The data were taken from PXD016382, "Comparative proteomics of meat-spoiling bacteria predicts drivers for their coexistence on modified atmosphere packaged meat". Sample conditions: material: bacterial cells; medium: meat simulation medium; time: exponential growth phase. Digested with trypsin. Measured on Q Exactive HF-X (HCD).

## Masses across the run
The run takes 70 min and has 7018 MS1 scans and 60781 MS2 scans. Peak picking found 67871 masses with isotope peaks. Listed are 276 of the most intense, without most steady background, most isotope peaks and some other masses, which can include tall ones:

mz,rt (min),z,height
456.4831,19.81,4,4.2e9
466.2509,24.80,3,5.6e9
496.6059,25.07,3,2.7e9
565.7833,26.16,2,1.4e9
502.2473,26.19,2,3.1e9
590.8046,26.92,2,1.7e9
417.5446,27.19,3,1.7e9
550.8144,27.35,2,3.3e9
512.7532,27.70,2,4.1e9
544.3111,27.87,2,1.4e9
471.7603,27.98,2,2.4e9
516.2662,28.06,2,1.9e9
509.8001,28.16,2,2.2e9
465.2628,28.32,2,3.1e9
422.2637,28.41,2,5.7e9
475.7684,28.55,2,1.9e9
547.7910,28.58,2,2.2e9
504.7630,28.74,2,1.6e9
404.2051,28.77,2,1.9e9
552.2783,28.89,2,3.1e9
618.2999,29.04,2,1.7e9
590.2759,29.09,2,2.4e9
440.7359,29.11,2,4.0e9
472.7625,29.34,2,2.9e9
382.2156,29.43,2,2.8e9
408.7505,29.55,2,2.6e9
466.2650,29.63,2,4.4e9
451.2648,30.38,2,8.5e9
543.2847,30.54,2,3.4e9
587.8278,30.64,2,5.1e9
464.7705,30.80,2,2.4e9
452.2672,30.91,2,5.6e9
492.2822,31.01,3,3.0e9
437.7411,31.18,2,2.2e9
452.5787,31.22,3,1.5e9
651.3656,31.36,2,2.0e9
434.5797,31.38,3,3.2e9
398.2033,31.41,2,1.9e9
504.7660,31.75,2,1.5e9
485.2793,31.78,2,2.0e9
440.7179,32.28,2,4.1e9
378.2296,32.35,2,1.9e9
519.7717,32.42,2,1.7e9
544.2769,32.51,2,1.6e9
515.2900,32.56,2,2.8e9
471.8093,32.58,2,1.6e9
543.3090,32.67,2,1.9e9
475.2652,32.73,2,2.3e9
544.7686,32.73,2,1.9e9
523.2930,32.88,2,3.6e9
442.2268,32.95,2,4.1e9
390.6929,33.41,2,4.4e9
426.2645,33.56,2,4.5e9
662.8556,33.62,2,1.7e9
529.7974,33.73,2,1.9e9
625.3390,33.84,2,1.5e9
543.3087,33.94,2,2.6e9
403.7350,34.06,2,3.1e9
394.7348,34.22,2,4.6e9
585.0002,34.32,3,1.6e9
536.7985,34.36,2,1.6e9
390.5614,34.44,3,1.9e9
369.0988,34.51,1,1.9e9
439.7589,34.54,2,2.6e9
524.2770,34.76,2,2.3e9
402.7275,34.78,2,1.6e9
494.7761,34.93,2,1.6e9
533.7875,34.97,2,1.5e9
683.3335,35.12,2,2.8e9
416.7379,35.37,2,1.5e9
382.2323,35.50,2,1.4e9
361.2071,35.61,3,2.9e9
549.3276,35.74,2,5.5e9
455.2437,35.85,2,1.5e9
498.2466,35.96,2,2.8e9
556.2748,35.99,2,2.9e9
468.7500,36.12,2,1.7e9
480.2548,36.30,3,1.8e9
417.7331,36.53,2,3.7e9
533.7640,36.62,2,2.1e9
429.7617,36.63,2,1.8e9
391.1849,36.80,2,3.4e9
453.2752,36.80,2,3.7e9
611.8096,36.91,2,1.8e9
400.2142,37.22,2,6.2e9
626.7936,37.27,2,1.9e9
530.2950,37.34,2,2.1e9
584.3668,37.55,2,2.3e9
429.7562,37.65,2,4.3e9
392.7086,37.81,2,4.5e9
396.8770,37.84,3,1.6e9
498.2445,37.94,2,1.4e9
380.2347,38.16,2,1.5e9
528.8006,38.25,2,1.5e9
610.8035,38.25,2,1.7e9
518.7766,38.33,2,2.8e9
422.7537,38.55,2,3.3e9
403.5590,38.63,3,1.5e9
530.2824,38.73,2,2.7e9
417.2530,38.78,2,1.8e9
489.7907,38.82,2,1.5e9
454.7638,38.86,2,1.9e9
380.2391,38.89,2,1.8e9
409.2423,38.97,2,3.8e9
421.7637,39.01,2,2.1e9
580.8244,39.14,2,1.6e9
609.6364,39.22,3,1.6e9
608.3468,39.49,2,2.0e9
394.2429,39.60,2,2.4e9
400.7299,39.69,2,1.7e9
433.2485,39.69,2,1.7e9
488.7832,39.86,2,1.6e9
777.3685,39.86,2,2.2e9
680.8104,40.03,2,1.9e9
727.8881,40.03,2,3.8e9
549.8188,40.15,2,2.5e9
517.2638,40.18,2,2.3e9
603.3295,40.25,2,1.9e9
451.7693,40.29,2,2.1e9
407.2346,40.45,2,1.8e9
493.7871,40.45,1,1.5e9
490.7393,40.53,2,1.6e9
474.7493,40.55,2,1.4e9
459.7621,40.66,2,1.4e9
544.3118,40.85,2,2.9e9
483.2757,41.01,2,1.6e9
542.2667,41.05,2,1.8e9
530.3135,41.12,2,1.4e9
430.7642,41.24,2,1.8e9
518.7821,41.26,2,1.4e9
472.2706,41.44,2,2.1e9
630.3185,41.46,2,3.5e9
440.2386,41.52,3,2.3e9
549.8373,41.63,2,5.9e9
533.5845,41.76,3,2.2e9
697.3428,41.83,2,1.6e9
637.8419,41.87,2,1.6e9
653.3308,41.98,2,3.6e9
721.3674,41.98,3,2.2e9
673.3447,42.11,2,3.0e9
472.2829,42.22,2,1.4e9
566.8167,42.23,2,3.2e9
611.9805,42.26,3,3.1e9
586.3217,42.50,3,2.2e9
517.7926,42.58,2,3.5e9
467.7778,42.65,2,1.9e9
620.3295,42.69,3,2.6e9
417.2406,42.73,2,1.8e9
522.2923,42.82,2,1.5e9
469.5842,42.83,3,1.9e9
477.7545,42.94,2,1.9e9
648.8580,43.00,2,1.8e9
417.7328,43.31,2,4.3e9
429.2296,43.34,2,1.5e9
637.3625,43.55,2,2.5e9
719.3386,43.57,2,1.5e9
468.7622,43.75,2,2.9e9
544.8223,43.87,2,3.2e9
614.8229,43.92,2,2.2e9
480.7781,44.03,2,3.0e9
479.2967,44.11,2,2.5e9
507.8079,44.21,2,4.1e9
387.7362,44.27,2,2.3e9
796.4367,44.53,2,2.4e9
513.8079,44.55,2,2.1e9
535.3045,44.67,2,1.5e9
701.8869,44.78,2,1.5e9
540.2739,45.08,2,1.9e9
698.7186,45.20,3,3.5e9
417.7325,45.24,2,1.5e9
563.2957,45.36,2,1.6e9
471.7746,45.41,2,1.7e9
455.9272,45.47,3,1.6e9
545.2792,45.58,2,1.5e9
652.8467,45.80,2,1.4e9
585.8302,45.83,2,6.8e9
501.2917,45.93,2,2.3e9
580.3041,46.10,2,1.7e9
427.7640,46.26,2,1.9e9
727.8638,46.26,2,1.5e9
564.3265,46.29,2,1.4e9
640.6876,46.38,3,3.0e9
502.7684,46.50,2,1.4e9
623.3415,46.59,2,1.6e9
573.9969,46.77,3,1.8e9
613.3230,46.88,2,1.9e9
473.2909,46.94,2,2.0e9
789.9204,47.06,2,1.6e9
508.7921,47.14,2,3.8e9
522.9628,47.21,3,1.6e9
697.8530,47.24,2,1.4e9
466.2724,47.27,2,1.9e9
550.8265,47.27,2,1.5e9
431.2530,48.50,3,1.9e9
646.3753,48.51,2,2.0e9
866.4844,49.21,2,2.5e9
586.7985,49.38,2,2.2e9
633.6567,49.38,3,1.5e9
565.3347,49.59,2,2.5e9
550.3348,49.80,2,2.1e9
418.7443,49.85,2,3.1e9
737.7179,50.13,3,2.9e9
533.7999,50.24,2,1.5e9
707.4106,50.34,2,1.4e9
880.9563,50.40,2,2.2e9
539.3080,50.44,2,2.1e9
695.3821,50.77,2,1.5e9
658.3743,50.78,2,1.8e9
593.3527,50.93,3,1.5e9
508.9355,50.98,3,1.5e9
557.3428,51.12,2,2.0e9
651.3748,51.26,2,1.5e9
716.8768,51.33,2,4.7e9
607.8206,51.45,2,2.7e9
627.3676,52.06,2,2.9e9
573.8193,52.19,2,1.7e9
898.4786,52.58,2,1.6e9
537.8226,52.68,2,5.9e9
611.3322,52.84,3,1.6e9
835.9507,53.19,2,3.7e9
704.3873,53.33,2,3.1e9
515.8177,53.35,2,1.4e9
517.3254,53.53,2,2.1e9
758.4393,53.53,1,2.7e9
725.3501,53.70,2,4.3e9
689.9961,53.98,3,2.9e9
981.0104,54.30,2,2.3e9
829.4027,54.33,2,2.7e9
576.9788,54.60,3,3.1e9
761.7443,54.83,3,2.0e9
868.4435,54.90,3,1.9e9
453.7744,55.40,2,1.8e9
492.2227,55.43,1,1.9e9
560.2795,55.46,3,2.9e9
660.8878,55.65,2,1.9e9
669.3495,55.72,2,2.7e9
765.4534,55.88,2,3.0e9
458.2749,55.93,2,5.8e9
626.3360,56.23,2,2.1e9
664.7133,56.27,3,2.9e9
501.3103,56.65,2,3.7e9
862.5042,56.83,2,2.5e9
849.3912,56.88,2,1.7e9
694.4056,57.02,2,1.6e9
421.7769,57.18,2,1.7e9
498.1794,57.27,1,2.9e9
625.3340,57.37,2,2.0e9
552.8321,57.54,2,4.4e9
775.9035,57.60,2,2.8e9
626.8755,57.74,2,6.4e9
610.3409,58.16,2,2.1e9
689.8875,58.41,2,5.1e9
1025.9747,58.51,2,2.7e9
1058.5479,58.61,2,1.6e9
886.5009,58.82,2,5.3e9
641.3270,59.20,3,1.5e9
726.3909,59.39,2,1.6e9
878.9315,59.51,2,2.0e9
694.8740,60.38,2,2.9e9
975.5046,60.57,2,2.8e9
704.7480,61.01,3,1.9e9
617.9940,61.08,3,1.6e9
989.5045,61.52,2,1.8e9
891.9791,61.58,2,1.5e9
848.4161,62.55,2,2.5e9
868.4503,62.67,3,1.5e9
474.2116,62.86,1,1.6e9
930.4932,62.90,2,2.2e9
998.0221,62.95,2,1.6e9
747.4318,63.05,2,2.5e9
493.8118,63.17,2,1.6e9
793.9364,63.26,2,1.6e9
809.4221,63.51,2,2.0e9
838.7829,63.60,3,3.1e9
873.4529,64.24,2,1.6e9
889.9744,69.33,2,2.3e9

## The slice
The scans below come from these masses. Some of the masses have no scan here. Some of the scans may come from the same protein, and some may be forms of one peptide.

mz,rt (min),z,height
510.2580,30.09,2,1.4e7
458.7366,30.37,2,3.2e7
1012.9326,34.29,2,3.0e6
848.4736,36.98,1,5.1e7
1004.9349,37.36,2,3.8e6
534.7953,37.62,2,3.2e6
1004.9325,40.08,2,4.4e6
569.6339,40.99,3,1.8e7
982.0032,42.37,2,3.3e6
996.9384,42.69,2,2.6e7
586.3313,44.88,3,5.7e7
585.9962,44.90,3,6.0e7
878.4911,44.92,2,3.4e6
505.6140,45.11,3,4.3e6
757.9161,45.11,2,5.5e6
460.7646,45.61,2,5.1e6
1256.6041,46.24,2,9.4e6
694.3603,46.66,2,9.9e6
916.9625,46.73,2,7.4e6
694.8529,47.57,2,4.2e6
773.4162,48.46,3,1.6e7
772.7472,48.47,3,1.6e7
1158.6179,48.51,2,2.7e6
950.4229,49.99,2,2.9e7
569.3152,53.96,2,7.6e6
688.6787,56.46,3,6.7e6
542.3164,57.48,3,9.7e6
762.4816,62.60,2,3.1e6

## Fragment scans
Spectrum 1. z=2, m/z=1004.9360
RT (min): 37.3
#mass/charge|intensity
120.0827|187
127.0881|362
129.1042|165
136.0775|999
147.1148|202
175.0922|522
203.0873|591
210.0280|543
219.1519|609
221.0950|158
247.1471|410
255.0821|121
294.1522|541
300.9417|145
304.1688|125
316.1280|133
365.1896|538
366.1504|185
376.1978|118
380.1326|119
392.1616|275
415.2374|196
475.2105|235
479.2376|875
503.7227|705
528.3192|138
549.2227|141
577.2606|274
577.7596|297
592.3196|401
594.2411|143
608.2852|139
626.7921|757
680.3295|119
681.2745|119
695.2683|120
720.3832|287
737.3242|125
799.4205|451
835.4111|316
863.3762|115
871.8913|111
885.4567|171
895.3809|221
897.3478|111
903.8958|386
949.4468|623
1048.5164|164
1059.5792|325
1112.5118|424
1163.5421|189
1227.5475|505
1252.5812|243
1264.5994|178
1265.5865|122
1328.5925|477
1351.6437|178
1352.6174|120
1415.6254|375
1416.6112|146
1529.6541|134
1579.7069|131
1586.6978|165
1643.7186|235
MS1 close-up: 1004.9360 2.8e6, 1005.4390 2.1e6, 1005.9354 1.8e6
Marked peaks: 129.1042 y1-18; 136.0775 imm Y; 147.1148 y1; 175.0922 a2; 203.0873 b2; 221.0950 int. YG; 294.1522 y2; 316.1280 int. GGNS; 365.1896 y3; 366.1504 b3; 392.1616 int. YGGN; 415.2374 y4-64; 479.2376 y4; 528.3192 y5-64; 592.3196 y5; 594.2411 b6; 681.2745 b7; 720.3832 y6; 835.4111 y7; 871.8913 y16-64^2; 885.4567 y8-64; 895.3809 y16-17^2; 897.3478 b9; 903.8958 y16^2; 949.4468 y8; 1048.5164 y9-64; 1112.5118 y9; 1163.5421 y10-64; 1227.5475 y10; 1264.5994 y11-64; 1328.5925 y11; 1415.6254 y12; 1529.6541 y13; 1586.6978 y14; 1643.7186 y15
Suggested sequence: AMYGGNSTDYNDQLNAM[Oxidation]K, probability 0.99
Source protein: LysM peptidoglycan-binding domain-containing protein (KII88_00600, A0AB35FXH7)

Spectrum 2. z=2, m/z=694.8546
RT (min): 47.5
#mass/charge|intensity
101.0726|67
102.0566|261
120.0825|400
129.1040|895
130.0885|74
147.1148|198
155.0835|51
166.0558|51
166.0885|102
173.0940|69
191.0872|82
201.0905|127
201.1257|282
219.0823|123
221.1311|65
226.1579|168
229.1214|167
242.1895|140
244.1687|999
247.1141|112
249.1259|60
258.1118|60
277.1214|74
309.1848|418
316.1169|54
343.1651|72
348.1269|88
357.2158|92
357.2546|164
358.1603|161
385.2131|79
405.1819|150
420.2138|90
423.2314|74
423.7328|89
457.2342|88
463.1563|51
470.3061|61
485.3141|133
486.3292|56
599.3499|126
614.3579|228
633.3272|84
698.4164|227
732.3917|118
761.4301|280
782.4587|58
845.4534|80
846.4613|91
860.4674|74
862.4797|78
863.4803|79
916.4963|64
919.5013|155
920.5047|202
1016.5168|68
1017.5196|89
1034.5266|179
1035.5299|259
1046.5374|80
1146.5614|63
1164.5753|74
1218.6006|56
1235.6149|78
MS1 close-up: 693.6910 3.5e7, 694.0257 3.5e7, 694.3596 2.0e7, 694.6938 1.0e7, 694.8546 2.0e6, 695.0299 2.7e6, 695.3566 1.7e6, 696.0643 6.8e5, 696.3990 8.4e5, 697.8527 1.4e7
Marked peaks: 101.0726 imm Q; 102.0566 a1; 129.1040 y1-18; 130.0885 y1-17; 147.1148 y1; 201.1257 a2; 229.1214 b2; 343.1651 b3; 420.2138 y4; 633.3272 y6; 732.3917 y7; 1046.5374 y9
Suggested sequence: EVNWQVNVN[Deamidated]GTK, probability 0.80
Source protein: dTDP-4-dehydrorhamnose reductase (rfbD, A0AB35FXA7), if the peptide is right

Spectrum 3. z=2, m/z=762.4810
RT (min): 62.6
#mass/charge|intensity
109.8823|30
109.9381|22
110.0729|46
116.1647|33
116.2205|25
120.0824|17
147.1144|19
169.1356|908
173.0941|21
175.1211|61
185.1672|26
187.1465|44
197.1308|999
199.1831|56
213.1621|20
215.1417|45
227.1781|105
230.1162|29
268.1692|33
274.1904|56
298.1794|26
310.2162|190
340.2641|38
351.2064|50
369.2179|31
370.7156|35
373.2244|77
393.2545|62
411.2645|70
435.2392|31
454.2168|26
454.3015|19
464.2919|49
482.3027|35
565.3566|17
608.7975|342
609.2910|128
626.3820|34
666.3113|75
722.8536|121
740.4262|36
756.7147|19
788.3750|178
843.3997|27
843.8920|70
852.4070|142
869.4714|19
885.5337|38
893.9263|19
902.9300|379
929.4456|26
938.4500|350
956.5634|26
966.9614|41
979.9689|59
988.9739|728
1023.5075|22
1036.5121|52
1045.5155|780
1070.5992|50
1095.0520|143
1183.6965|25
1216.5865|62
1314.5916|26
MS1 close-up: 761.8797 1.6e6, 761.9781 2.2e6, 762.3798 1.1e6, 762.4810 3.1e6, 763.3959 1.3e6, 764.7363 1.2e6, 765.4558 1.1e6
Marked peaks: 175.1211 y1; 199.1831 a2; 227.1781 b2; 274.1904 y2; 340.2641 b3; 885.5337 y8; 956.5634 y9; 1070.5992 y10; 1183.6965 y11
Suggested sequence: LLILNAGNIVLDVR picked at isotope +1, probability 0.40
Source protein: ATP-binding cassette domain-containing protein (KII88_00350, A0AB35FWN8), if the peptide is right

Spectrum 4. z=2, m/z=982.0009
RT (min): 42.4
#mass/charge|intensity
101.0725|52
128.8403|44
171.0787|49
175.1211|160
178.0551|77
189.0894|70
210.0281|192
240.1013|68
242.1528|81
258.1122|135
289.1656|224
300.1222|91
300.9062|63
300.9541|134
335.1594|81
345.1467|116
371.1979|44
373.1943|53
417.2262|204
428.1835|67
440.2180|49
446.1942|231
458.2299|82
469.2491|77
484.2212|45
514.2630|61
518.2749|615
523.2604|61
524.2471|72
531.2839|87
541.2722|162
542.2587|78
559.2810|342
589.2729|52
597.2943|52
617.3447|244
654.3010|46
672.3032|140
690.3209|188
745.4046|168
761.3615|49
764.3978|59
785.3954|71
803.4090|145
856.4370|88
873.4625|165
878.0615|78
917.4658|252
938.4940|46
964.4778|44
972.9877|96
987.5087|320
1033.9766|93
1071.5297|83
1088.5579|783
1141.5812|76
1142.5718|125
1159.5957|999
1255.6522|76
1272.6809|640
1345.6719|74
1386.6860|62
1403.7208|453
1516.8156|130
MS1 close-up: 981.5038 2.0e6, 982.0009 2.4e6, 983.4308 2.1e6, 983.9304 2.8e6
Marked peaks: 101.0725 imm Q; 171.0787 b2-18; 175.1211 y1; 189.0894 b2; 240.1013 int. EQ-18; 242.1528 int. QL; 258.1122 int. EQ; 289.1656 y2; 300.1222 b3-18; 345.1467 int. SEQ; 371.1979 int. EQL; 373.1943 int. QLM; 417.2262 y3; 428.1835 b4-18; 446.1942 b4; 458.2299 int. SEQL; 518.2749 y4; 531.2839 a5; 541.2722 b5-18; 559.2810 b5; 617.3447 y5; 690.3209 b6; 745.4046 y6; 785.3954 b7-18; 803.4090 b7; 856.4370 b8-18; 873.4625 y7; 972.9877 precursor-17^2; 987.5087 y8; 1071.5297 b10-18; 1088.5579 y9; 1141.5812 y10-18; 1142.5718 y10-17; 1159.5957 y10; 1255.6522 y11-17; 1272.6809 y11; 1386.6860 y12-17; 1403.7208 y12; 1516.8156 y13
Suggested sequence: TSEQLMLATNQQVTQNR picked at isotope +1, probability 0.99
Source protein: ATP-binding cassette domain-containing protein (KII88_00350, A0AB35FWN8)

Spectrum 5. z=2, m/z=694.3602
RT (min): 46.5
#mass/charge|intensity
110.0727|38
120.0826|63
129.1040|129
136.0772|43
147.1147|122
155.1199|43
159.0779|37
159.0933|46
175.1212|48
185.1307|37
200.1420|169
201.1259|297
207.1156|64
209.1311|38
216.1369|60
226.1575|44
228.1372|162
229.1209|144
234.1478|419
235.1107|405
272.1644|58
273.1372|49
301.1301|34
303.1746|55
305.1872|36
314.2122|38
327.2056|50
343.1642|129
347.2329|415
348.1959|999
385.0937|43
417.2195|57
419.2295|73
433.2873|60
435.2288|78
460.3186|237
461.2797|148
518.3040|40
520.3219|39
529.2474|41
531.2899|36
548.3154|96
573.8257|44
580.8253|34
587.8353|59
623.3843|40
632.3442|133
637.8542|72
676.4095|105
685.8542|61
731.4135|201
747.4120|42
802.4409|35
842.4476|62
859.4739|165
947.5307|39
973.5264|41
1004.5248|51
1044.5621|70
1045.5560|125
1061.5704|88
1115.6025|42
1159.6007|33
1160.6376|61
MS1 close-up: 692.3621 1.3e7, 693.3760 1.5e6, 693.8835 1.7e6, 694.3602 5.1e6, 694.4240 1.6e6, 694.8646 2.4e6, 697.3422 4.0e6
Marked peaks: 129.1040 y1-18; 147.1147 y1; 159.0933 imm W; 201.1259 a2; 229.1209 b2; 305.1872 y3; 343.1642 b3; 419.2295 y4; 518.3040 y5; 529.2474 b4; 632.3442 y6; 685.8542 precursor-17^2; 731.4135 y7; 842.4476 y8-17; 859.4739 y8; 1045.5560 y9; 1159.6007 y10
Suggested sequence: EVNWQVNVNGTK, probability 0.98
Source protein: dTDP-4-dehydrorhamnose reductase (rfbD, A0AB35FXA7)

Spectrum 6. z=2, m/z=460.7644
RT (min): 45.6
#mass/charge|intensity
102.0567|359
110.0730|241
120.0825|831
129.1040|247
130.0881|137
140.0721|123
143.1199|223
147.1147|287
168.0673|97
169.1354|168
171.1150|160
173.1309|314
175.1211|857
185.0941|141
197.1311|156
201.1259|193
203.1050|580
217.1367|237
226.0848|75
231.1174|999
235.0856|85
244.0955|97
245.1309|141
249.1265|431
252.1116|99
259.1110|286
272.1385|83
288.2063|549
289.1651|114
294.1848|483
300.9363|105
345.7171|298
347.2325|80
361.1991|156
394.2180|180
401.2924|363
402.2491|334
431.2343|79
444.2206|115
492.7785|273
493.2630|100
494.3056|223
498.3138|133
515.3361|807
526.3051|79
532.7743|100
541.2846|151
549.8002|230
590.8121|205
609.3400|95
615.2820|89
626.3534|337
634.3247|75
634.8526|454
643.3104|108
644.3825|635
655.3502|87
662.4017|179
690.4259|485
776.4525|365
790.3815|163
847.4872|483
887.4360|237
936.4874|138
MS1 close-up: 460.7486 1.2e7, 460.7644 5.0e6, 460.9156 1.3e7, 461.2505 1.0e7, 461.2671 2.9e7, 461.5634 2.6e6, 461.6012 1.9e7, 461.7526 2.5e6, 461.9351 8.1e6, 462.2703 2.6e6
Marked peaks: 102.0567 imm E; 120.0825 imm F; 129.1040 y1-18; 130.0881 y1-17; 147.1147 y1; 203.1050 a2; 345.7171 y6^2; 347.2325 y3; 494.3056 y4; 643.3104 b6-18; 690.4259 y6
Suggested sequence: TEPVFSLK, probability 0.95
Source protein: ATP-binding cassette domain-containing protein (KII88_00350, A0AB35FWN8)
Probably co-isolated: IGINHANFLINR/3 at m/z 461.27, with 171.1150 b2; 175.1211 y1; 289.1651 y2; 402.2491 y3; 515.3361 y4; 662.4017 y5; 776.4525 y6; 847.4872 y7

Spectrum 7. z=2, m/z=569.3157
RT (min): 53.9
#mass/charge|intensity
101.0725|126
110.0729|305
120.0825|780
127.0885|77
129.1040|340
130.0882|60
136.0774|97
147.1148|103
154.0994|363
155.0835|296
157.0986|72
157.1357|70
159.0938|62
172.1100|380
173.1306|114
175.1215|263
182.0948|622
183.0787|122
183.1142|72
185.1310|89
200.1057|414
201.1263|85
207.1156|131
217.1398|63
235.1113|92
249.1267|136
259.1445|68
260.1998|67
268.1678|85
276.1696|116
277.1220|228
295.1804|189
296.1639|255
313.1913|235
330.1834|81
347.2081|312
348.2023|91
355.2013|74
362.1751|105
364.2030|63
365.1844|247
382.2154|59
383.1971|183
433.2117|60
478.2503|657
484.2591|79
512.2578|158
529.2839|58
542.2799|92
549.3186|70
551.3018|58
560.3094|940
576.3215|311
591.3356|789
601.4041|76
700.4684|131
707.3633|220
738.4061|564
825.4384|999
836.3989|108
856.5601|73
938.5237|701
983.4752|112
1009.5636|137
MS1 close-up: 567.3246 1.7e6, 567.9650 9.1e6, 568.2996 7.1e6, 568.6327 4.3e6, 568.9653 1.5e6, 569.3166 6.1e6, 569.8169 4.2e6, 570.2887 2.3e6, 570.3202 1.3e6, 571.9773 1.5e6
Marked peaks: 101.0725 a1; 120.0825 imm F; 157.1357 int. AL-28; 172.1100 a2; 173.1306 int. LS-28; 175.1215 y1; 182.0948 b2-18; 183.0787 b2-17; 183.1142 int. LS-18; 185.1310 int. AL; 200.1057 b2; 201.1263 int. LS; 207.1156 int. SF-28; 235.1113 int. SF; 259.1445 y2-17; 276.1696 y2; 295.1804 b3-18; 296.1639 b3-17; 313.1913 b3; 330.1834 y3-17; 347.2081 y3; 382.2154 b4-18; 383.1971 b4-17; 478.2503 y4; 529.2839 b5-18; 560.3094 precursor-18^2; 591.3356 y5; 738.4061 y6; 825.4384 y7; 938.5237 y8; 1009.5636 y9
Suggested sequence: QALSFLMATR, probability 0.99
Source protein: ATP-binding cassette domain-containing protein (KII88_00350, A0AB35FWN8)

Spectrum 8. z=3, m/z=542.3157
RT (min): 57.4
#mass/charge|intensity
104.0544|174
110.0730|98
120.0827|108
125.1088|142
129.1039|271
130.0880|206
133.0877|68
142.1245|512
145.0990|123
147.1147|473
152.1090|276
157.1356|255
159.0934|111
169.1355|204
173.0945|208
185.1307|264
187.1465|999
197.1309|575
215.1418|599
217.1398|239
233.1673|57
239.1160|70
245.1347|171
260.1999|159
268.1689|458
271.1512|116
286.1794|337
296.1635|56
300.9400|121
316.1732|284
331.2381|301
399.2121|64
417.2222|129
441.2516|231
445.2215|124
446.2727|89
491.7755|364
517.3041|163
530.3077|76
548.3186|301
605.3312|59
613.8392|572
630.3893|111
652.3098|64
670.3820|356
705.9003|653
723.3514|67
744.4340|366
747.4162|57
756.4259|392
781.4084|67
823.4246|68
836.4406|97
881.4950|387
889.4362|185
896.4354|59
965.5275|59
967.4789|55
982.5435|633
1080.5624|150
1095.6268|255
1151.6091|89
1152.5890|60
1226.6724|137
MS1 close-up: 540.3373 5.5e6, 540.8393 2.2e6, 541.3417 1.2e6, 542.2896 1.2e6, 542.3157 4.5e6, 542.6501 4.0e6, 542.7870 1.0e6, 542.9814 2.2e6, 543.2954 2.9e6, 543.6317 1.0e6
Marked peaks: 104.0544 imm M; 110.0730 imm H; 129.1039 y1-18; 130.0880 y1-17; 145.0990 int. TA-28; 147.1147 y1; 157.1356 int. AL-28; 173.0945 int. TA; 185.1307 int. AL; 187.1465 a2; 197.1309 b2-18; 215.1418 b2; 217.1398 int. LM-28; 239.1160 int. TH; 245.1347 int. LM; 260.1999 y2; 268.1689 b3-18; 286.1794 b3; 316.1732 int. ALM; 331.2381 y3; 417.2222 int. TALM; 441.2516 b8^2; 491.7755 y9^2; 517.3041 y5; 530.3077 b5; 548.3186 y10^2; 605.3312 y11-17^2; 613.8392 y11^2; 630.3893 y6; 670.3820 y12^2; 705.9003 y13^2; 744.4340 b7; 747.4162 y14-18^2; 756.4259 y14^2; 881.4950 b8; 982.5435 y9; 1095.6268 y10; 1226.6724 y11
Suggested sequence: LTALMITHNLADALK, probability 0.99
Source protein: ATP-binding cassette domain-containing protein (KII88_00350, A0AB35FWN8)

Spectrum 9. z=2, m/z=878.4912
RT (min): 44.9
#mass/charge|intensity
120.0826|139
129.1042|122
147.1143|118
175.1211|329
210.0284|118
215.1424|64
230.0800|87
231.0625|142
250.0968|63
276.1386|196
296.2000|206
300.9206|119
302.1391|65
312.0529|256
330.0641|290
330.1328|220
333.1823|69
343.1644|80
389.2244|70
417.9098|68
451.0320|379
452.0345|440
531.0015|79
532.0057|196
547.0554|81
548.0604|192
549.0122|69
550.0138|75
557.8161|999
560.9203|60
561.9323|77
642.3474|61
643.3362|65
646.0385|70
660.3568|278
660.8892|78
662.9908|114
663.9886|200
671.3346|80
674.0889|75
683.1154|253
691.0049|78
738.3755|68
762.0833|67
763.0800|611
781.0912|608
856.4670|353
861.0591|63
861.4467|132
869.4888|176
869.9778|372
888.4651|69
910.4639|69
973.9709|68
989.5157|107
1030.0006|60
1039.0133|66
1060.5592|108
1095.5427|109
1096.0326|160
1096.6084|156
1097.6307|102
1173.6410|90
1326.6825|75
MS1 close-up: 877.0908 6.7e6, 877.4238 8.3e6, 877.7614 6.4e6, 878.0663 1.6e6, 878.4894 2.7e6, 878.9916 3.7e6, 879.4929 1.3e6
Marked peaks: 175.1211 y1; 215.1424 b2; 296.2000 b3-18; 557.8161 y9^2; 642.3474 b6; 643.3362 y5-17; 660.3568 y5; 856.4670 y7-17; 869.4888 precursor-18^2; 869.9778 precursor-17^2; 1096.6084 b10; 1326.6825 y11-17
Suggested sequence: LTVVNDQLGRPTWTR, probability 0.90
Source protein: dTDP-4-dehydrorhamnose reductase (rfbD, A0AB35FXA7)

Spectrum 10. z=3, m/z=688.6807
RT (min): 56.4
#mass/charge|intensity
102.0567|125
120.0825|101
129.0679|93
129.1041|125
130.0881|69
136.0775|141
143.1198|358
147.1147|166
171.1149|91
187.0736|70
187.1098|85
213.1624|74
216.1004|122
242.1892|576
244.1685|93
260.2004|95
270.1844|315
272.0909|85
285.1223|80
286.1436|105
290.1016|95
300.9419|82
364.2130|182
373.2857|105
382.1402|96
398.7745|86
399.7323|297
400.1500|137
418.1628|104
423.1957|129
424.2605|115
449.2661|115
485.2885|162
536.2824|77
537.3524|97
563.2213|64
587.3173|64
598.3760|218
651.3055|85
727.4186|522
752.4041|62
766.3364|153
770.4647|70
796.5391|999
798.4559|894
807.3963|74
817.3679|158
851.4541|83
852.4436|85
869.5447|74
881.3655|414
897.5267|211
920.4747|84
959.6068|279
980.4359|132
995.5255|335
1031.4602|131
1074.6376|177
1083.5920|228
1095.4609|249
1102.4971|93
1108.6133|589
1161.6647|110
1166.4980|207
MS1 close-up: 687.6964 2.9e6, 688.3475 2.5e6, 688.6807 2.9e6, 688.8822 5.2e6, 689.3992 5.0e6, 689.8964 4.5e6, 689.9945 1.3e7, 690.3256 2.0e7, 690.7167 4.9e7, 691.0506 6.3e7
Marked peaks: none made
Suggested sequence: no reliable match

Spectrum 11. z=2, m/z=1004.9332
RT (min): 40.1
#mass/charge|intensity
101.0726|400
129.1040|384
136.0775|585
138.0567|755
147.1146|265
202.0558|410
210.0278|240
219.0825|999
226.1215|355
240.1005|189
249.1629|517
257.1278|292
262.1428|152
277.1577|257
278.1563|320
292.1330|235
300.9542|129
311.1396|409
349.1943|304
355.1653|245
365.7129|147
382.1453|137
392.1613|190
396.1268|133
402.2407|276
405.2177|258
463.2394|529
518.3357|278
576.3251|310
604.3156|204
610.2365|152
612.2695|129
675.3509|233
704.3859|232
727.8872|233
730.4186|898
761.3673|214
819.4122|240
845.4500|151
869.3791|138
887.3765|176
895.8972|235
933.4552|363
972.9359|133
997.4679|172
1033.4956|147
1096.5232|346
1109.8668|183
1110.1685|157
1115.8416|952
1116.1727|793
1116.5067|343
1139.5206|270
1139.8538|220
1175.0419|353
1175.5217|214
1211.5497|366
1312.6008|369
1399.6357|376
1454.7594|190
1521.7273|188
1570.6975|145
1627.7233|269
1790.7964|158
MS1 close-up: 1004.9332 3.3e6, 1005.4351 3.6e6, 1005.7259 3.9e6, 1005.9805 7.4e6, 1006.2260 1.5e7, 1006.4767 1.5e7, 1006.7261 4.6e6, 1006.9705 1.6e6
Marked peaks: 101.0726 imm Q; 129.1040 y1-18; 136.0775 imm Y; 147.1146 y1; 219.0825 b2; 278.1563 y2; 349.1943 y3; 382.1453 b3; 392.1613 int. YGGN; 463.2394 y4; 576.3251 y5; 610.2365 b6; 704.3859 y6; 819.4122 y7; 887.3765 y16-17^2; 895.8972 y16^2; 933.4552 y8; 972.9359 precursor-64^2; 1096.5232 y9; 1211.5497 y10; 1312.6008 y11; 1399.6357 y12; 1570.6975 y14; 1627.7233 y15; 1790.7964 y16
Suggested sequence: AM[Oxidation]YGGNSTDYNDQLNAMK, probability 0.99
Source protein: LysM peptidoglycan-binding domain-containing protein (KII88_00600, A0AB35FXH7)

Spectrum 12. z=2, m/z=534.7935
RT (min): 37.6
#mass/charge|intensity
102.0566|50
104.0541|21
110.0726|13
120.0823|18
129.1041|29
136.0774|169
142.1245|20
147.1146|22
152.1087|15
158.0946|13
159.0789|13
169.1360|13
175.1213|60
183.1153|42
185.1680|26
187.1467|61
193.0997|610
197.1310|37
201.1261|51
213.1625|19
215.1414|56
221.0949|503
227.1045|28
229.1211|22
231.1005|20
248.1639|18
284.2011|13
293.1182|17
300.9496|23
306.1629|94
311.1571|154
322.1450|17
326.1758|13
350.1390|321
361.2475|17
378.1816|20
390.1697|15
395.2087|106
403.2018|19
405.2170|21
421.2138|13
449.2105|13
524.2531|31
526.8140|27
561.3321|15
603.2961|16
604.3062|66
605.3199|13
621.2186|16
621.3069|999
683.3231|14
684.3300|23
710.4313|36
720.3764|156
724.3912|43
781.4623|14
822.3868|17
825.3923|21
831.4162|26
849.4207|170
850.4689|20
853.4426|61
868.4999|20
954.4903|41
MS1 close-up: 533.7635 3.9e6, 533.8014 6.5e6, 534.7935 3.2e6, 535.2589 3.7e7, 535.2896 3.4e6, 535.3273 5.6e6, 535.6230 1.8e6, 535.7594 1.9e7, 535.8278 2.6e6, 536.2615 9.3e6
Marked peaks: 102.0566 imm E; 129.1041 y1-18; 136.0774 imm Y; 147.1146 y1; 187.1467 a2; 197.1310 b2-18; 215.1414 b2; 248.1639 y2; 326.1758 b3-18; 361.2475 y3; 561.3321 y5; 724.3912 y6; 853.4426 y7; 954.4903 y8
Suggested sequence: LTEYAEITK picked at isotope +1, probability 0.90
Source protein: ATP-binding cassette domain-containing protein (KII88_00350, A0AB35FWN8)

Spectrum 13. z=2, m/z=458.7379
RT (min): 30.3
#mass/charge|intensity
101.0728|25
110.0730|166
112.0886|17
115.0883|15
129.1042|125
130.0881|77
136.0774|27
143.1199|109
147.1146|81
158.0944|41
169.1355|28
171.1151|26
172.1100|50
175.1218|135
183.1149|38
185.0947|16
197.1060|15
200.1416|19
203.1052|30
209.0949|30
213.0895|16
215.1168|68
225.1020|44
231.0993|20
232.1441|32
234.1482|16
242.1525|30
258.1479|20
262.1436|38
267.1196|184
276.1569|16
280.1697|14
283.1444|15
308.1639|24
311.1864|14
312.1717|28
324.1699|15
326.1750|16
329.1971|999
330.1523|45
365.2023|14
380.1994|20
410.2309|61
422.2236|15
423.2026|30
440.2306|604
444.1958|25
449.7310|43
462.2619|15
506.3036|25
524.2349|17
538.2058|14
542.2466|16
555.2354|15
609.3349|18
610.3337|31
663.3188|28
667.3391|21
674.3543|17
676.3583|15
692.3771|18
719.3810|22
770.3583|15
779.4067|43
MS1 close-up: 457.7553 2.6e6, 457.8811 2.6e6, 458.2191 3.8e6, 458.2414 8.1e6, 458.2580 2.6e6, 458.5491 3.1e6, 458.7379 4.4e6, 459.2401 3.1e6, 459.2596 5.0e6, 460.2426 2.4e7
Marked peaks: 110.0730 imm H; 129.1042 y1-18; 130.0881 y1-17; 147.1146 y1; 197.1060 a2; 225.1020 b2; 262.1436 y2; 324.1699 b3; 449.7310 precursor-18^2; 462.2619 y4; 524.2349 b5-18; 542.2466 b5; 692.3771 y6; 770.3583 b7; 779.4067 y7
Suggested sequence: HSVMSLDK, probability 0.99
Source protein: dTDP-4-dehydrorhamnose reductase (rfbD, A0AB35FXA7)

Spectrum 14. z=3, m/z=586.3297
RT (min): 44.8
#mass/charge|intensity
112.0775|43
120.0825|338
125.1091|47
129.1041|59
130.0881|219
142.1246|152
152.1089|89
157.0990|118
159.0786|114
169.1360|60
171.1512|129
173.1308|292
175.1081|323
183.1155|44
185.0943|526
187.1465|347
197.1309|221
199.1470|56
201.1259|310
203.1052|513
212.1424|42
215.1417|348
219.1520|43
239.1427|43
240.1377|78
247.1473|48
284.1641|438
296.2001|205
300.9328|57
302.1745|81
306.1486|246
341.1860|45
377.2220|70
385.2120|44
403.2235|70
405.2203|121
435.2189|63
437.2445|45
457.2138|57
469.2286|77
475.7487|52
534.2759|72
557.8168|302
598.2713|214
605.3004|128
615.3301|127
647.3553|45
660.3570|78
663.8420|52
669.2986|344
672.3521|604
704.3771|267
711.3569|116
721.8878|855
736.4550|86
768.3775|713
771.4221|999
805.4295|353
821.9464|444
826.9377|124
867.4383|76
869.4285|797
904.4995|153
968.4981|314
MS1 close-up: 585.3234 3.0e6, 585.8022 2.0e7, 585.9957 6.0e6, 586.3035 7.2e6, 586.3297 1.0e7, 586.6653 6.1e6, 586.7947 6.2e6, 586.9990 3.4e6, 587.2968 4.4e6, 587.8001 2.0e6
Marked peaks: 187.1465 a2; 197.1309 b2-18; 215.1417 b2; 296.2001 b3-18; 437.2445 y7^2; 557.8168 y9^2; 615.3301 y10^2; 660.3570 y5; 663.8420 y11-17^2; 672.3521 y11^2; 721.8878 y12^2; 771.4221 y13^2; 821.9464 y14^2
Suggested sequence: LTVVNDQLGRPTWTR picked at isotope +1, probability 0.99
Source protein: dTDP-4-dehydrorhamnose reductase (rfbD, A0AB35FXA7)

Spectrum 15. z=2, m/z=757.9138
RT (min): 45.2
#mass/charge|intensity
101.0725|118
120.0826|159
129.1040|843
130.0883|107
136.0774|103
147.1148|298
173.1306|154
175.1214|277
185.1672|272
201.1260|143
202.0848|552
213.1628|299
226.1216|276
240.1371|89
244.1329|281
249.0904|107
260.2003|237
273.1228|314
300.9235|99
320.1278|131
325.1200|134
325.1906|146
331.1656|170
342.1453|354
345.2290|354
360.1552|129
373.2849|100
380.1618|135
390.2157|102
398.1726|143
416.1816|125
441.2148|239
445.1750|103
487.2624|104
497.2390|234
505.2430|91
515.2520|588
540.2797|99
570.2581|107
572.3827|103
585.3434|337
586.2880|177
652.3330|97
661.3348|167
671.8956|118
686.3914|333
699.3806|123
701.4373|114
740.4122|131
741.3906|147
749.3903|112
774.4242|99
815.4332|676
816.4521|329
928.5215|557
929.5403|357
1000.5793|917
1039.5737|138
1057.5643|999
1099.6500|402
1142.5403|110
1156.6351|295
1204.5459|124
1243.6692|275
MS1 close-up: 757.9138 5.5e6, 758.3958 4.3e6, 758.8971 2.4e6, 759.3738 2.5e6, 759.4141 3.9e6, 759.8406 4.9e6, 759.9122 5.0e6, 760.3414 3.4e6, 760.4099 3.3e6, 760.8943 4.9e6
Marked peaks: 101.0725 imm Q; 129.1040 y1-18; 130.0883 y1-17; 147.1148 y1; 260.2003 y2; 373.2849 y3; 398.1726 b4-18; 416.1816 b4; 497.2390 b5-18; 515.2520 b5; 572.3827 y5; 586.2880 b6; 671.8956 y12^2; 699.3806 b7; 816.4521 y7; 929.5403 y8; 1000.5793 y9; 1099.6500 y10; 1142.5403 b11
Suggested sequence: GDDKVALDEAQILK, probability 0.99
Source protein: ATP-binding cassette domain-containing protein (KII88_00350, A0AB35FWN8)

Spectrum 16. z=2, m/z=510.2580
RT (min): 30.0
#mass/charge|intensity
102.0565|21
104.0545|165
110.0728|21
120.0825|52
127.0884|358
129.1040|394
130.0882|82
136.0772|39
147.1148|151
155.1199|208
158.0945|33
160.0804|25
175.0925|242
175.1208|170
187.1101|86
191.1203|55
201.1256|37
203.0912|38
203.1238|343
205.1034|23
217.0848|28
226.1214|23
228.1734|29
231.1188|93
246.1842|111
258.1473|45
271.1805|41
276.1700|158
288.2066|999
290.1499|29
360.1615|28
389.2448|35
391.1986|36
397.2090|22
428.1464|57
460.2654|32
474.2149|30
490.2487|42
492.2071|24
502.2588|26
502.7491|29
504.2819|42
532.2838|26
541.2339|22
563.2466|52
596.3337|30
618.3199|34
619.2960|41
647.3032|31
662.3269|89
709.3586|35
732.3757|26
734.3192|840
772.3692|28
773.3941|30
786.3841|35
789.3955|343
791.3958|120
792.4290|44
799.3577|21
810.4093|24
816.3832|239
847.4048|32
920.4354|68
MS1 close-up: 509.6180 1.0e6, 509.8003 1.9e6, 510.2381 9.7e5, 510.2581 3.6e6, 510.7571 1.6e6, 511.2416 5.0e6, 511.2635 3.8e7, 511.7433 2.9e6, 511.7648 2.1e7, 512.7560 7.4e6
Marked peaks: 104.0545 imm M; 158.0945 y1-17; 175.1208 y1; 203.1238 a2; 231.1188 b2; 276.1700 y2; 391.1986 y3; 504.2819 y4; 732.3757 y6; 772.3692 y7-17; 789.3955 y7; 920.4354 y8
Suggested sequence: VMGNNLDTR, probability 0.99
Source protein: ATP-binding cassette domain-containing protein (KII88_00350, A0AB35FWN8)

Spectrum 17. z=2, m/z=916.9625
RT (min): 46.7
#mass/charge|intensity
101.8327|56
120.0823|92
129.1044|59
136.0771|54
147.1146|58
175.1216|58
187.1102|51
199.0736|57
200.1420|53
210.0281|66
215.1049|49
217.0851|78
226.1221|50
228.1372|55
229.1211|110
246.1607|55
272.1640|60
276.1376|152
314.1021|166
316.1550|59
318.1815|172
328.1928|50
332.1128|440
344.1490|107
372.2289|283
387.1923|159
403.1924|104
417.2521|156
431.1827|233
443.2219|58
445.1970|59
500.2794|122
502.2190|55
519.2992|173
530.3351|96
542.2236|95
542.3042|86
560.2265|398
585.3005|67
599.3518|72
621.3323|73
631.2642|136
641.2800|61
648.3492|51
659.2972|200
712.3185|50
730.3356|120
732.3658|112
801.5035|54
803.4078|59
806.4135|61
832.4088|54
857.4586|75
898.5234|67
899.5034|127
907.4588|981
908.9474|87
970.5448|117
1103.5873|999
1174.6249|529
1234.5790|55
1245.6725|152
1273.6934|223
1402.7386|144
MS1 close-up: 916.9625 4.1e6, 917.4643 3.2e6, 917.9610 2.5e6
Marked peaks: 120.0823 imm F; 129.1044 y1-18; 147.1146 y1; 187.1102 int. DV-28; 199.0736 b2-18; 215.1049 int. DV; 217.0851 b2; 226.1221 int. PQ; 229.1211 int. VE; 314.1021 b3-18; 316.1550 int. TDV; 328.1928 int. VEV; 332.1128 b3; 344.1490 int. DVE; 372.2289 y3; 431.1827 b4; 443.2219 int. DVEV; 445.1970 int. TDVE; 519.2992 y4; 560.2265 b5; 641.2800 b6-18; 648.3492 y5; 659.2972 b6; 712.3185 b7-18; 730.3356 b7; 806.4135 y7; 907.4588 y8; 1103.5873 y10; 1174.6249 y11; 1273.6934 y12; 1402.7386 y13
Suggested sequence: DTDVEVAPVTSAEFPQK, probability 0.99
Source protein: a variant or close relative of dTDP-4-dehydrorhamnose reductase (rfbD, A0AB35FXA7)

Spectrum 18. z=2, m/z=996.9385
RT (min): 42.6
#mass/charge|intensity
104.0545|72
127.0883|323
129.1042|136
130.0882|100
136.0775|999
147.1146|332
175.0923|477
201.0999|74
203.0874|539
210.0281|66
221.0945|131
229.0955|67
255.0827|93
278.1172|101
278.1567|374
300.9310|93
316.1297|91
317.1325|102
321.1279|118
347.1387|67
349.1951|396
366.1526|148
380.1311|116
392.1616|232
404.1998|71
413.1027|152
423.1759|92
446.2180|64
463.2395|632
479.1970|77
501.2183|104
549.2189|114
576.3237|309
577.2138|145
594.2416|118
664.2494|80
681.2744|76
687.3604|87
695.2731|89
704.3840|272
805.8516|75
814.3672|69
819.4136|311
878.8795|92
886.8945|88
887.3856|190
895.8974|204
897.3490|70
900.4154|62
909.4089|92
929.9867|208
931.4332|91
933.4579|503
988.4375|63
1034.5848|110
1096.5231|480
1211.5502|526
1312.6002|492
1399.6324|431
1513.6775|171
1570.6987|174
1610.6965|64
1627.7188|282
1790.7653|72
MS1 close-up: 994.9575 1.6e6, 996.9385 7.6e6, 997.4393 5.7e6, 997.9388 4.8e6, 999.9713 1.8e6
Relative to scan 11, the neutral mass is about 15.99 Da lighter. The peaks in common include scan 11's y8, y9, y10, y11, y12, y14, y15 and y16^2. Moved by the same mass: scan 11's b2 to 203.0874, b3 to 366.1526, b6 to 594.2416.
Marked peaks: 104.0545 imm M; 129.1042 y1-18; 130.0882 y1-17; 136.0775 imm Y; 147.1146 y1; 175.0923 a2; 203.0874 b2; 221.0945 int. YG; 229.0955 int. GGN; 278.1172 int. YN; 278.1567 y2; 316.1297 int. GGNS; 317.1325 int. NAM; 349.1951 y3; 366.1526 b3; 392.1616 int. YGGN; 423.1759 b4; 463.2395 y4; 576.3237 y5; 577.2138 b6-17; 594.2416 b6; 664.2494 b7-17; 681.2744 b7; 687.3604 y6-17; 704.3840 y6; 805.8516 y15-17^2; 814.3672 y15^2; 819.4136 y7; 886.8945 y16-18^2; 887.3856 y16-17^2; 895.8974 y16^2; 897.3490 b9; 933.4579 y8; 1096.5231 y9; 1211.5502 y10; 1312.6002 y11; 1399.6324 y12; 1513.6775 y13; 1570.6987 y14; 1610.6965 y15-17; 1627.7188 y15
Suggested sequence: AMYGGNSTDYNDQLNAMK, probability 0.99
Source protein: LysM peptidoglycan-binding domain-containing protein (KII88_00600, A0AB35FXH7)

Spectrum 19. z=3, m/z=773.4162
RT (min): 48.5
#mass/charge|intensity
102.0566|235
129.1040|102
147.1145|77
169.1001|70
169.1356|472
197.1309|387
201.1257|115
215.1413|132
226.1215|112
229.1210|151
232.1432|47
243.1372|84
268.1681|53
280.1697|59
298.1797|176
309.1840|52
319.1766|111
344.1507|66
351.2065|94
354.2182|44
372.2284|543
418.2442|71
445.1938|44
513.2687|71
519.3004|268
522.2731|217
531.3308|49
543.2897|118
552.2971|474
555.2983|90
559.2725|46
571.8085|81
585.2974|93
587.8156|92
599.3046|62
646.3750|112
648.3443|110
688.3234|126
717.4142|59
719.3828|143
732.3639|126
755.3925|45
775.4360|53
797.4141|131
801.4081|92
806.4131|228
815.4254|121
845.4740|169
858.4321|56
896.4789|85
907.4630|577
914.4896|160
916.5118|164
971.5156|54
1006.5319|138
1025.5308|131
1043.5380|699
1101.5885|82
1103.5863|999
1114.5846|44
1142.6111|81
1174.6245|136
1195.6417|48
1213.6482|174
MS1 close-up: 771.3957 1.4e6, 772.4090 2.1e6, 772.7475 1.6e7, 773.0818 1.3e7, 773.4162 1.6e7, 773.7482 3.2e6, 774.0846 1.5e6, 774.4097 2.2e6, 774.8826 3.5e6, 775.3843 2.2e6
Marked peaks: 102.0566 a1; 129.1040 y1-18; 147.1145 y1; 169.1001 int. AP; 169.1356 int. PV-28; 197.1309 int. PV; 201.1257 int. VT; 215.1413 a2; 226.1215 int. PQ; 229.1210 int. VE; 243.1372 b2; 268.1681 int. VAP; 280.1697 int. PVT-18; 298.1797 int. PVT; 344.1507 int. DVE; 354.2182 y3-18; 372.2284 y3; 513.2687 b9-18^2; 519.3004 y4; 522.2731 b9^2; 543.2897 y10-18^2; 552.2971 y10^2; 571.8085 b10^2; 585.2974 int. PVTSAE; 587.8156 y11^2; 648.3443 y5; 719.3828 y6; 797.4141 b7-18; 806.4131 y7; 815.4254 b7; 896.4789 b8-18; 907.4630 y8; 914.4896 b8; 1006.5319 y9; 1025.5308 b9-18; 1043.5380 b9; 1103.5863 y10; 1142.6111 b10; 1174.6245 y11; 1195.6417 b11-18; 1213.6482 b11
Suggested sequence: EILKDTDVEVAPVTSAEFPQK picked at isotope +2, probability 0.99
Source protein: a variant or close relative of dTDP-4-dehydrorhamnose reductase (rfbD, A0AB35FXA7)

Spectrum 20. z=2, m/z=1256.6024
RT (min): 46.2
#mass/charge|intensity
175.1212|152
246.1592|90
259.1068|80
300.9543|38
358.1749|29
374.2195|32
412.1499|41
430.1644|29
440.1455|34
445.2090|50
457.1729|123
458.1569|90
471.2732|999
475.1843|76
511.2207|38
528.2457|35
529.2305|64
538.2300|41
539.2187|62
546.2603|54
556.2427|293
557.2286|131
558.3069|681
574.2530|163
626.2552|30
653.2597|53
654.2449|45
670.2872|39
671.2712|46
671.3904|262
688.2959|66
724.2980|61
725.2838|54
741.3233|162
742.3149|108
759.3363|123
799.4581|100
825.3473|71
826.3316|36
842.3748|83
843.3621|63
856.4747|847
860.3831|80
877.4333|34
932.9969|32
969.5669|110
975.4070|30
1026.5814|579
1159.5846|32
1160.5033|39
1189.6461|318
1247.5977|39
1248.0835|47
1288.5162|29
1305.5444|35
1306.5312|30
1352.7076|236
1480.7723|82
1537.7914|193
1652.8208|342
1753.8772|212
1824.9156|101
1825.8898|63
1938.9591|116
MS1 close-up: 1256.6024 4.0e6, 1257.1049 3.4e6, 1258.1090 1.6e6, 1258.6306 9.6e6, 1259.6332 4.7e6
Marked peaks: 175.1212 y1; 246.1592 y2; 259.1068 int. SGN; 358.1749 int. SGNV; 374.2195 y3; 457.1729 b5-18; 458.1569 b5-17; 471.2732 y4; 475.1843 b5; 546.2603 a6; 556.2427 b6-18; 557.2286 b6-17; 558.3069 y5; 574.2530 b6; 670.2872 b7-18; 671.2712 b7-17; 671.3904 y6; 688.2959 b7; 741.3233 b8-18; 742.3149 b8-17; 759.3363 b8; 799.4581 y7; 842.3748 b9-18; 843.3621 b9-17; 856.4747 y8; 860.3831 b9; 877.4333 y16^2; 969.5669 y9; 975.4070 b10; 1026.5814 y10; 1160.5033 b12; 1189.6461 y11; 1247.5977 precursor-18^2; 1248.0835 precursor-17^2; 1305.5444 b13-18; 1306.5312 b13-17; 1352.7076 y12; 1480.7723 y13; 1537.7914 y14; 1652.8208 y15; 1753.8772 y16; 1824.9156 y17; 1938.9591 y18
Suggested sequence: ESSGNVNATN[Deamidated]GQYYGIGQLSPQAR, probability 0.99
Source protein: LysM peptidoglycan-binding domain-containing protein (KII88_00600, A0AB35FXH7)

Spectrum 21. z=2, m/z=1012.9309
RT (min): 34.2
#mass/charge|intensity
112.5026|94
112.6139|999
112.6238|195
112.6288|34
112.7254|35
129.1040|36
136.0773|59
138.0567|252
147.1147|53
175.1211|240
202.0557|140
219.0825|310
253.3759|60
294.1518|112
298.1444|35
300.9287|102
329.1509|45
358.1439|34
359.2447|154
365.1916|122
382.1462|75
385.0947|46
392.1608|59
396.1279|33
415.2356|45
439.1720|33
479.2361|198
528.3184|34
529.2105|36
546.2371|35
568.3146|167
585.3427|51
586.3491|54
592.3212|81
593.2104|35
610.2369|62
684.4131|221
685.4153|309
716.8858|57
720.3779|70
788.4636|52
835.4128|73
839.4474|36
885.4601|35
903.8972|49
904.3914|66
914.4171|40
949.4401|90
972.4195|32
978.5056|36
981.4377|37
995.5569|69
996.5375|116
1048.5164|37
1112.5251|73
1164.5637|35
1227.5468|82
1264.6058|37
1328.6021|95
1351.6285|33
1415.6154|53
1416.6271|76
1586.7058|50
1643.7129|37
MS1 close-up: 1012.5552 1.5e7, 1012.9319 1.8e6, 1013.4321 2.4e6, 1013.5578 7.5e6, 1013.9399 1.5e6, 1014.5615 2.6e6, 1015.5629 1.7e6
Relative to scan 1, the neutral mass is about 15.99 Da heavier. The peaks in common include scan 1's y8, y9, y10, y11, y12, y14, y15 and y16^2. Shifted by that mass: that scan's b2 to 219.0825, b3 to 382.1462, b6 to 610.2369.
Marked peaks: 129.1040 y1-18; 136.0773 imm Y; 147.1147 y1; 219.0825 b2; 294.1518 y2; 365.1916 y3; 382.1462 b3; 392.1608 int. YGGN; 415.2356 y4-64; 439.1720 b4; 479.2361 y4; 528.3184 y5-64; 546.2371 b6-64; 592.3212 y5; 593.2104 b6-17; 610.2369 b6; 720.3779 y6; 835.4128 y7; 885.4601 y8-64; 903.8972 y16^2; 904.3914 y16^2 iso1; 949.4401 y8; 1048.5164 y9-64; 1112.5251 y9; 1227.5468 y10; 1328.6021 y11; 1351.6285 y12-64; 1415.6154 y12; 1416.6271 y12 iso1; 1586.7058 y14; 1643.7129 y15
Suggested sequence: AM[Oxidation]YGGNSTDYNDQLNAM[Oxidation]K, probability 0.99
Source protein: LysM peptidoglycan-binding domain-containing protein (KII88_00600, A0AB35FXH7)

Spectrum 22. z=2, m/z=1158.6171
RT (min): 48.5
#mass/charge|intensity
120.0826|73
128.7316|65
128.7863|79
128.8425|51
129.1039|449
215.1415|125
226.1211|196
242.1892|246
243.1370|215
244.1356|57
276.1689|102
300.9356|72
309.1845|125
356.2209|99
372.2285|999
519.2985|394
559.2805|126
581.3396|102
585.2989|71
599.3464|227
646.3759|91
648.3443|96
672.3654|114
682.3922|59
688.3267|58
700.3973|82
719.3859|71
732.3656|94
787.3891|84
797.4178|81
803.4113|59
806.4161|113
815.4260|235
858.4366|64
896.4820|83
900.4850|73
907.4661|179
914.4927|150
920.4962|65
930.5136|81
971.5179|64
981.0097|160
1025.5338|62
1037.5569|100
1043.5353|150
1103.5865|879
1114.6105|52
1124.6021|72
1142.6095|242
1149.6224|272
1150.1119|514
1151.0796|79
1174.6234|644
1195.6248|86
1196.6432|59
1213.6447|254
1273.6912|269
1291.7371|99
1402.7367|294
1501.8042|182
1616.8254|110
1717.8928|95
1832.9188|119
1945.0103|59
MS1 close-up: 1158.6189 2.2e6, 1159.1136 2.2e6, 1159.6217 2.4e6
Relative to scan 17, this peptide measures about 483.31 Da heavier. Shared peaks include that scan's y4, y5, y7, y8, y10, y11, y12 and y13. Moved by the same mass: that scan's b2 to 700.3973 (b6 here), b3 to 815.4260 (b7 here), b4 to 914.4927 (b8 here), b5 to 1043.5353 (b9 here), b6 to 1142.6095 (b10 here).
Marked peaks: 120.0826 imm F; 129.1039 y1-18; 215.1415 a2; 226.1211 int. PQ; 242.1892 int. LK; 243.1370 b2; 356.2209 b3; 372.2285 y3; 519.2985 y4; 581.3396 b5-18; 585.2989 int. PVTSAE; 599.3464 b5; 648.3443 y5; 682.3922 b6-18; 700.3973 b6; 719.3859 y6; 797.4178 b7-18; 806.4161 y7; 815.4260 b7; 896.4820 b8-18; 907.4661 y8; 914.4927 b8; 981.0097 y18^2; 1025.5338 b9-18; 1037.5569 y19^2; 1043.5353 b9; 1103.5865 y10; 1114.6105 a10; 1124.6021 b10-18; 1142.6095 b10; 1149.6224 precursor-18^2; 1150.1119 precursor-17^2; 1174.6234 y11; 1195.6248 b11-18; 1213.6447 b11; 1273.6912 y12; 1402.7367 y13; 1501.8042 y14; 1616.8254 y15; 1717.8928 y16; 1832.9188 y17; 1945.0103 b18
Suggested sequence: EILKDTDVEVAPVTSAEFPQK, probability 0.99
Source protein: a variant or close relative of dTDP-4-dehydrorhamnose reductase (rfbD, A0AB35FXA7)

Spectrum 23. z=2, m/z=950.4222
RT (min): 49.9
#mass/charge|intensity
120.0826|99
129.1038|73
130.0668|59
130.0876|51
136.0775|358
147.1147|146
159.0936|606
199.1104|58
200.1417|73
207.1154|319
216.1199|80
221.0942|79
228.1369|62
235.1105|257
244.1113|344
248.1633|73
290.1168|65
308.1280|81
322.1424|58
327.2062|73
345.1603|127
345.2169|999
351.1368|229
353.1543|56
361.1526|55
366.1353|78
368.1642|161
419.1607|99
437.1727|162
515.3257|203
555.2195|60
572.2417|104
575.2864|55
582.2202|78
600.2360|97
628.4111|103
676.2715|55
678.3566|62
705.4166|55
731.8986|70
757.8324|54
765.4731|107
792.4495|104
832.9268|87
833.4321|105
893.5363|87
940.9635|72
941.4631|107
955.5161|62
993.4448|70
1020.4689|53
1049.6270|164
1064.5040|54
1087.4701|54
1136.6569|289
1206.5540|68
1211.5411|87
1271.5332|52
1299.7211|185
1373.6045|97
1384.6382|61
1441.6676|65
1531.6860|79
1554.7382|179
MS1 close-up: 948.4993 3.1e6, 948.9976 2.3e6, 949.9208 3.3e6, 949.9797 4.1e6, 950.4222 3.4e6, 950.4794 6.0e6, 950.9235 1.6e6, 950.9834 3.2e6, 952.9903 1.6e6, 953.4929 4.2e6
Marked peaks: 136.0775 imm Y; 159.0936 imm W; 221.0942 b2; 290.1168 b3-18; 308.1280 b3; 345.1603 int. TGW; 361.1526 b4-18; 368.1642 y2; 676.2715 b7-17; 757.8324 b15-17^2; 1020.4689 y9; 1087.4701 b10; 1206.5540 y10; 1373.6045 b13; 1531.6860 b15
Suggested sequence: YGSAENAWAHSQATGWY picked at isotope +1, probability 0.90
Source protein: LysM peptidoglycan-binding domain-containing protein (KII88_00600, A0AB35FXH7)

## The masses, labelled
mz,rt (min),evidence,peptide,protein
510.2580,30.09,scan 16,VMGNNLDTR,ATP-binding cassette domain-containing protein (A0AB35FWN8)
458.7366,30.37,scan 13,HSVMSLDK,rfbD
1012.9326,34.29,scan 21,AM[Oxidation]YGGNSTDYNDQLNAM[Oxidation]K,LysM peptidoglycan-binding domain-containing protein (A0AB35FXH7)
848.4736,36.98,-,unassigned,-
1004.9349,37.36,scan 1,AMYGGNSTDYNDQLNAM[Oxidation]K,LysM peptidoglycan-binding domain-containing protein (A0AB35FXH7)
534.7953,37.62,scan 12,LTEYAEITK picked at isotope +1,ATP-binding cassette domain-containing protein (A0AB35FWN8)
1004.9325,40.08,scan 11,AM[Oxidation]YGGNSTDYNDQLNAMK,LysM peptidoglycan-binding domain-containing protein (A0AB35FXH7)
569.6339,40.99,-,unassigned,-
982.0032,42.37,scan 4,TSEQLMLATNQQVTQNR picked at isotope +1,ATP-binding cassette domain-containing protein (A0AB35FWN8)
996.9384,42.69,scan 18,AMYGGNSTDYNDQLNAMK,LysM peptidoglycan-binding domain-containing protein (A0AB35FXH7)
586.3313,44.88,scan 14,LTVVNDQLGRPTWTR picked at isotope +1,rfbD
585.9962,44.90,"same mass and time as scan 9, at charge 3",LTVVNDQLGRPTWTR,rfbD
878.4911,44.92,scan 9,LTVVNDQLGRPTWTR,rfbD
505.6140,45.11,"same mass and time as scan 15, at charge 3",GDDKVALDEAQILK,ATP-binding cassette domain-containing protein (A0AB35FWN8)
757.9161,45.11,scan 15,GDDKVALDEAQILK,ATP-binding cassette domain-containing protein (A0AB35FWN8)
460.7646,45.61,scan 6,TEPVFSLK,ATP-binding cassette domain-containing protein (A0AB35FWN8)
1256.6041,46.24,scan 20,ESSGNVNATN[Deamidated]GQYYGIGQLSPQAR,LysM peptidoglycan-binding domain-containing protein (A0AB35FXH7)
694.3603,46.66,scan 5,EVNWQVNVNGTK,rfbD
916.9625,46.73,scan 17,DTDVEVAPVTSAEFPQK,a variant or close relative of rfbD
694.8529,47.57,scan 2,EVNWQVNVN[Deamidated]GTK (uncertain),"rfbD, if the peptide is right"
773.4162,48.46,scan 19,EILKDTDVEVAPVTSAEFPQK picked at isotope +2,a variant or close relative of rfbD
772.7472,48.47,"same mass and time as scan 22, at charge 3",EILKDTDVEVAPVTSAEFPQK,a variant or close relative of rfbD
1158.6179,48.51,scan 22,EILKDTDVEVAPVTSAEFPQK,a variant or close relative of rfbD
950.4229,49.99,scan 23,YGSAENAWAHSQATGWY picked at isotope +1,LysM peptidoglycan-binding domain-containing protein (A0AB35FXH7)
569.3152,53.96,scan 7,QALSFLMATR,ATP-binding cassette domain-containing protein (A0AB35FWN8)
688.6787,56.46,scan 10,unassigned,-
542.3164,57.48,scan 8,LTALMITHNLADALK,ATP-binding cassette domain-containing protein (A0AB35FWN8)
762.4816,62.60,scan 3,LLILNAGNIVLDVR picked at isotope +1 (only a guess),"ATP-binding cassette domain-containing protein (A0AB35FWN8), if the peptide is right"

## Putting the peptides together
- Scans 1, 11, 18, 20, 21 and 23: 3 peptides of LysM peptidoglycan-binding domain-containing protein (KII88_00600, A0AB35FXH7). These scans cover residues 142-183 and 190-206 of its 206 residues.
- Scans 4, 6, 7, 8, 12, 15 and 16: 7 peptides of ATP-binding cassette domain-containing protein (KII88_00350, A0AB35FWN8). These scans cover residues 2-9, 125-142, 156-165, 184-215 and 234-247 of its 251 residues. Scan 3 may belong here too.
- Scans 5, 9, 13, 14, 17, 19 and 22: 5 peptides of dTDP-4-dehydrorhamnose reductase (rfbD, A0AB35FXA7) or of its close relatives. Scan 2 may belong here too.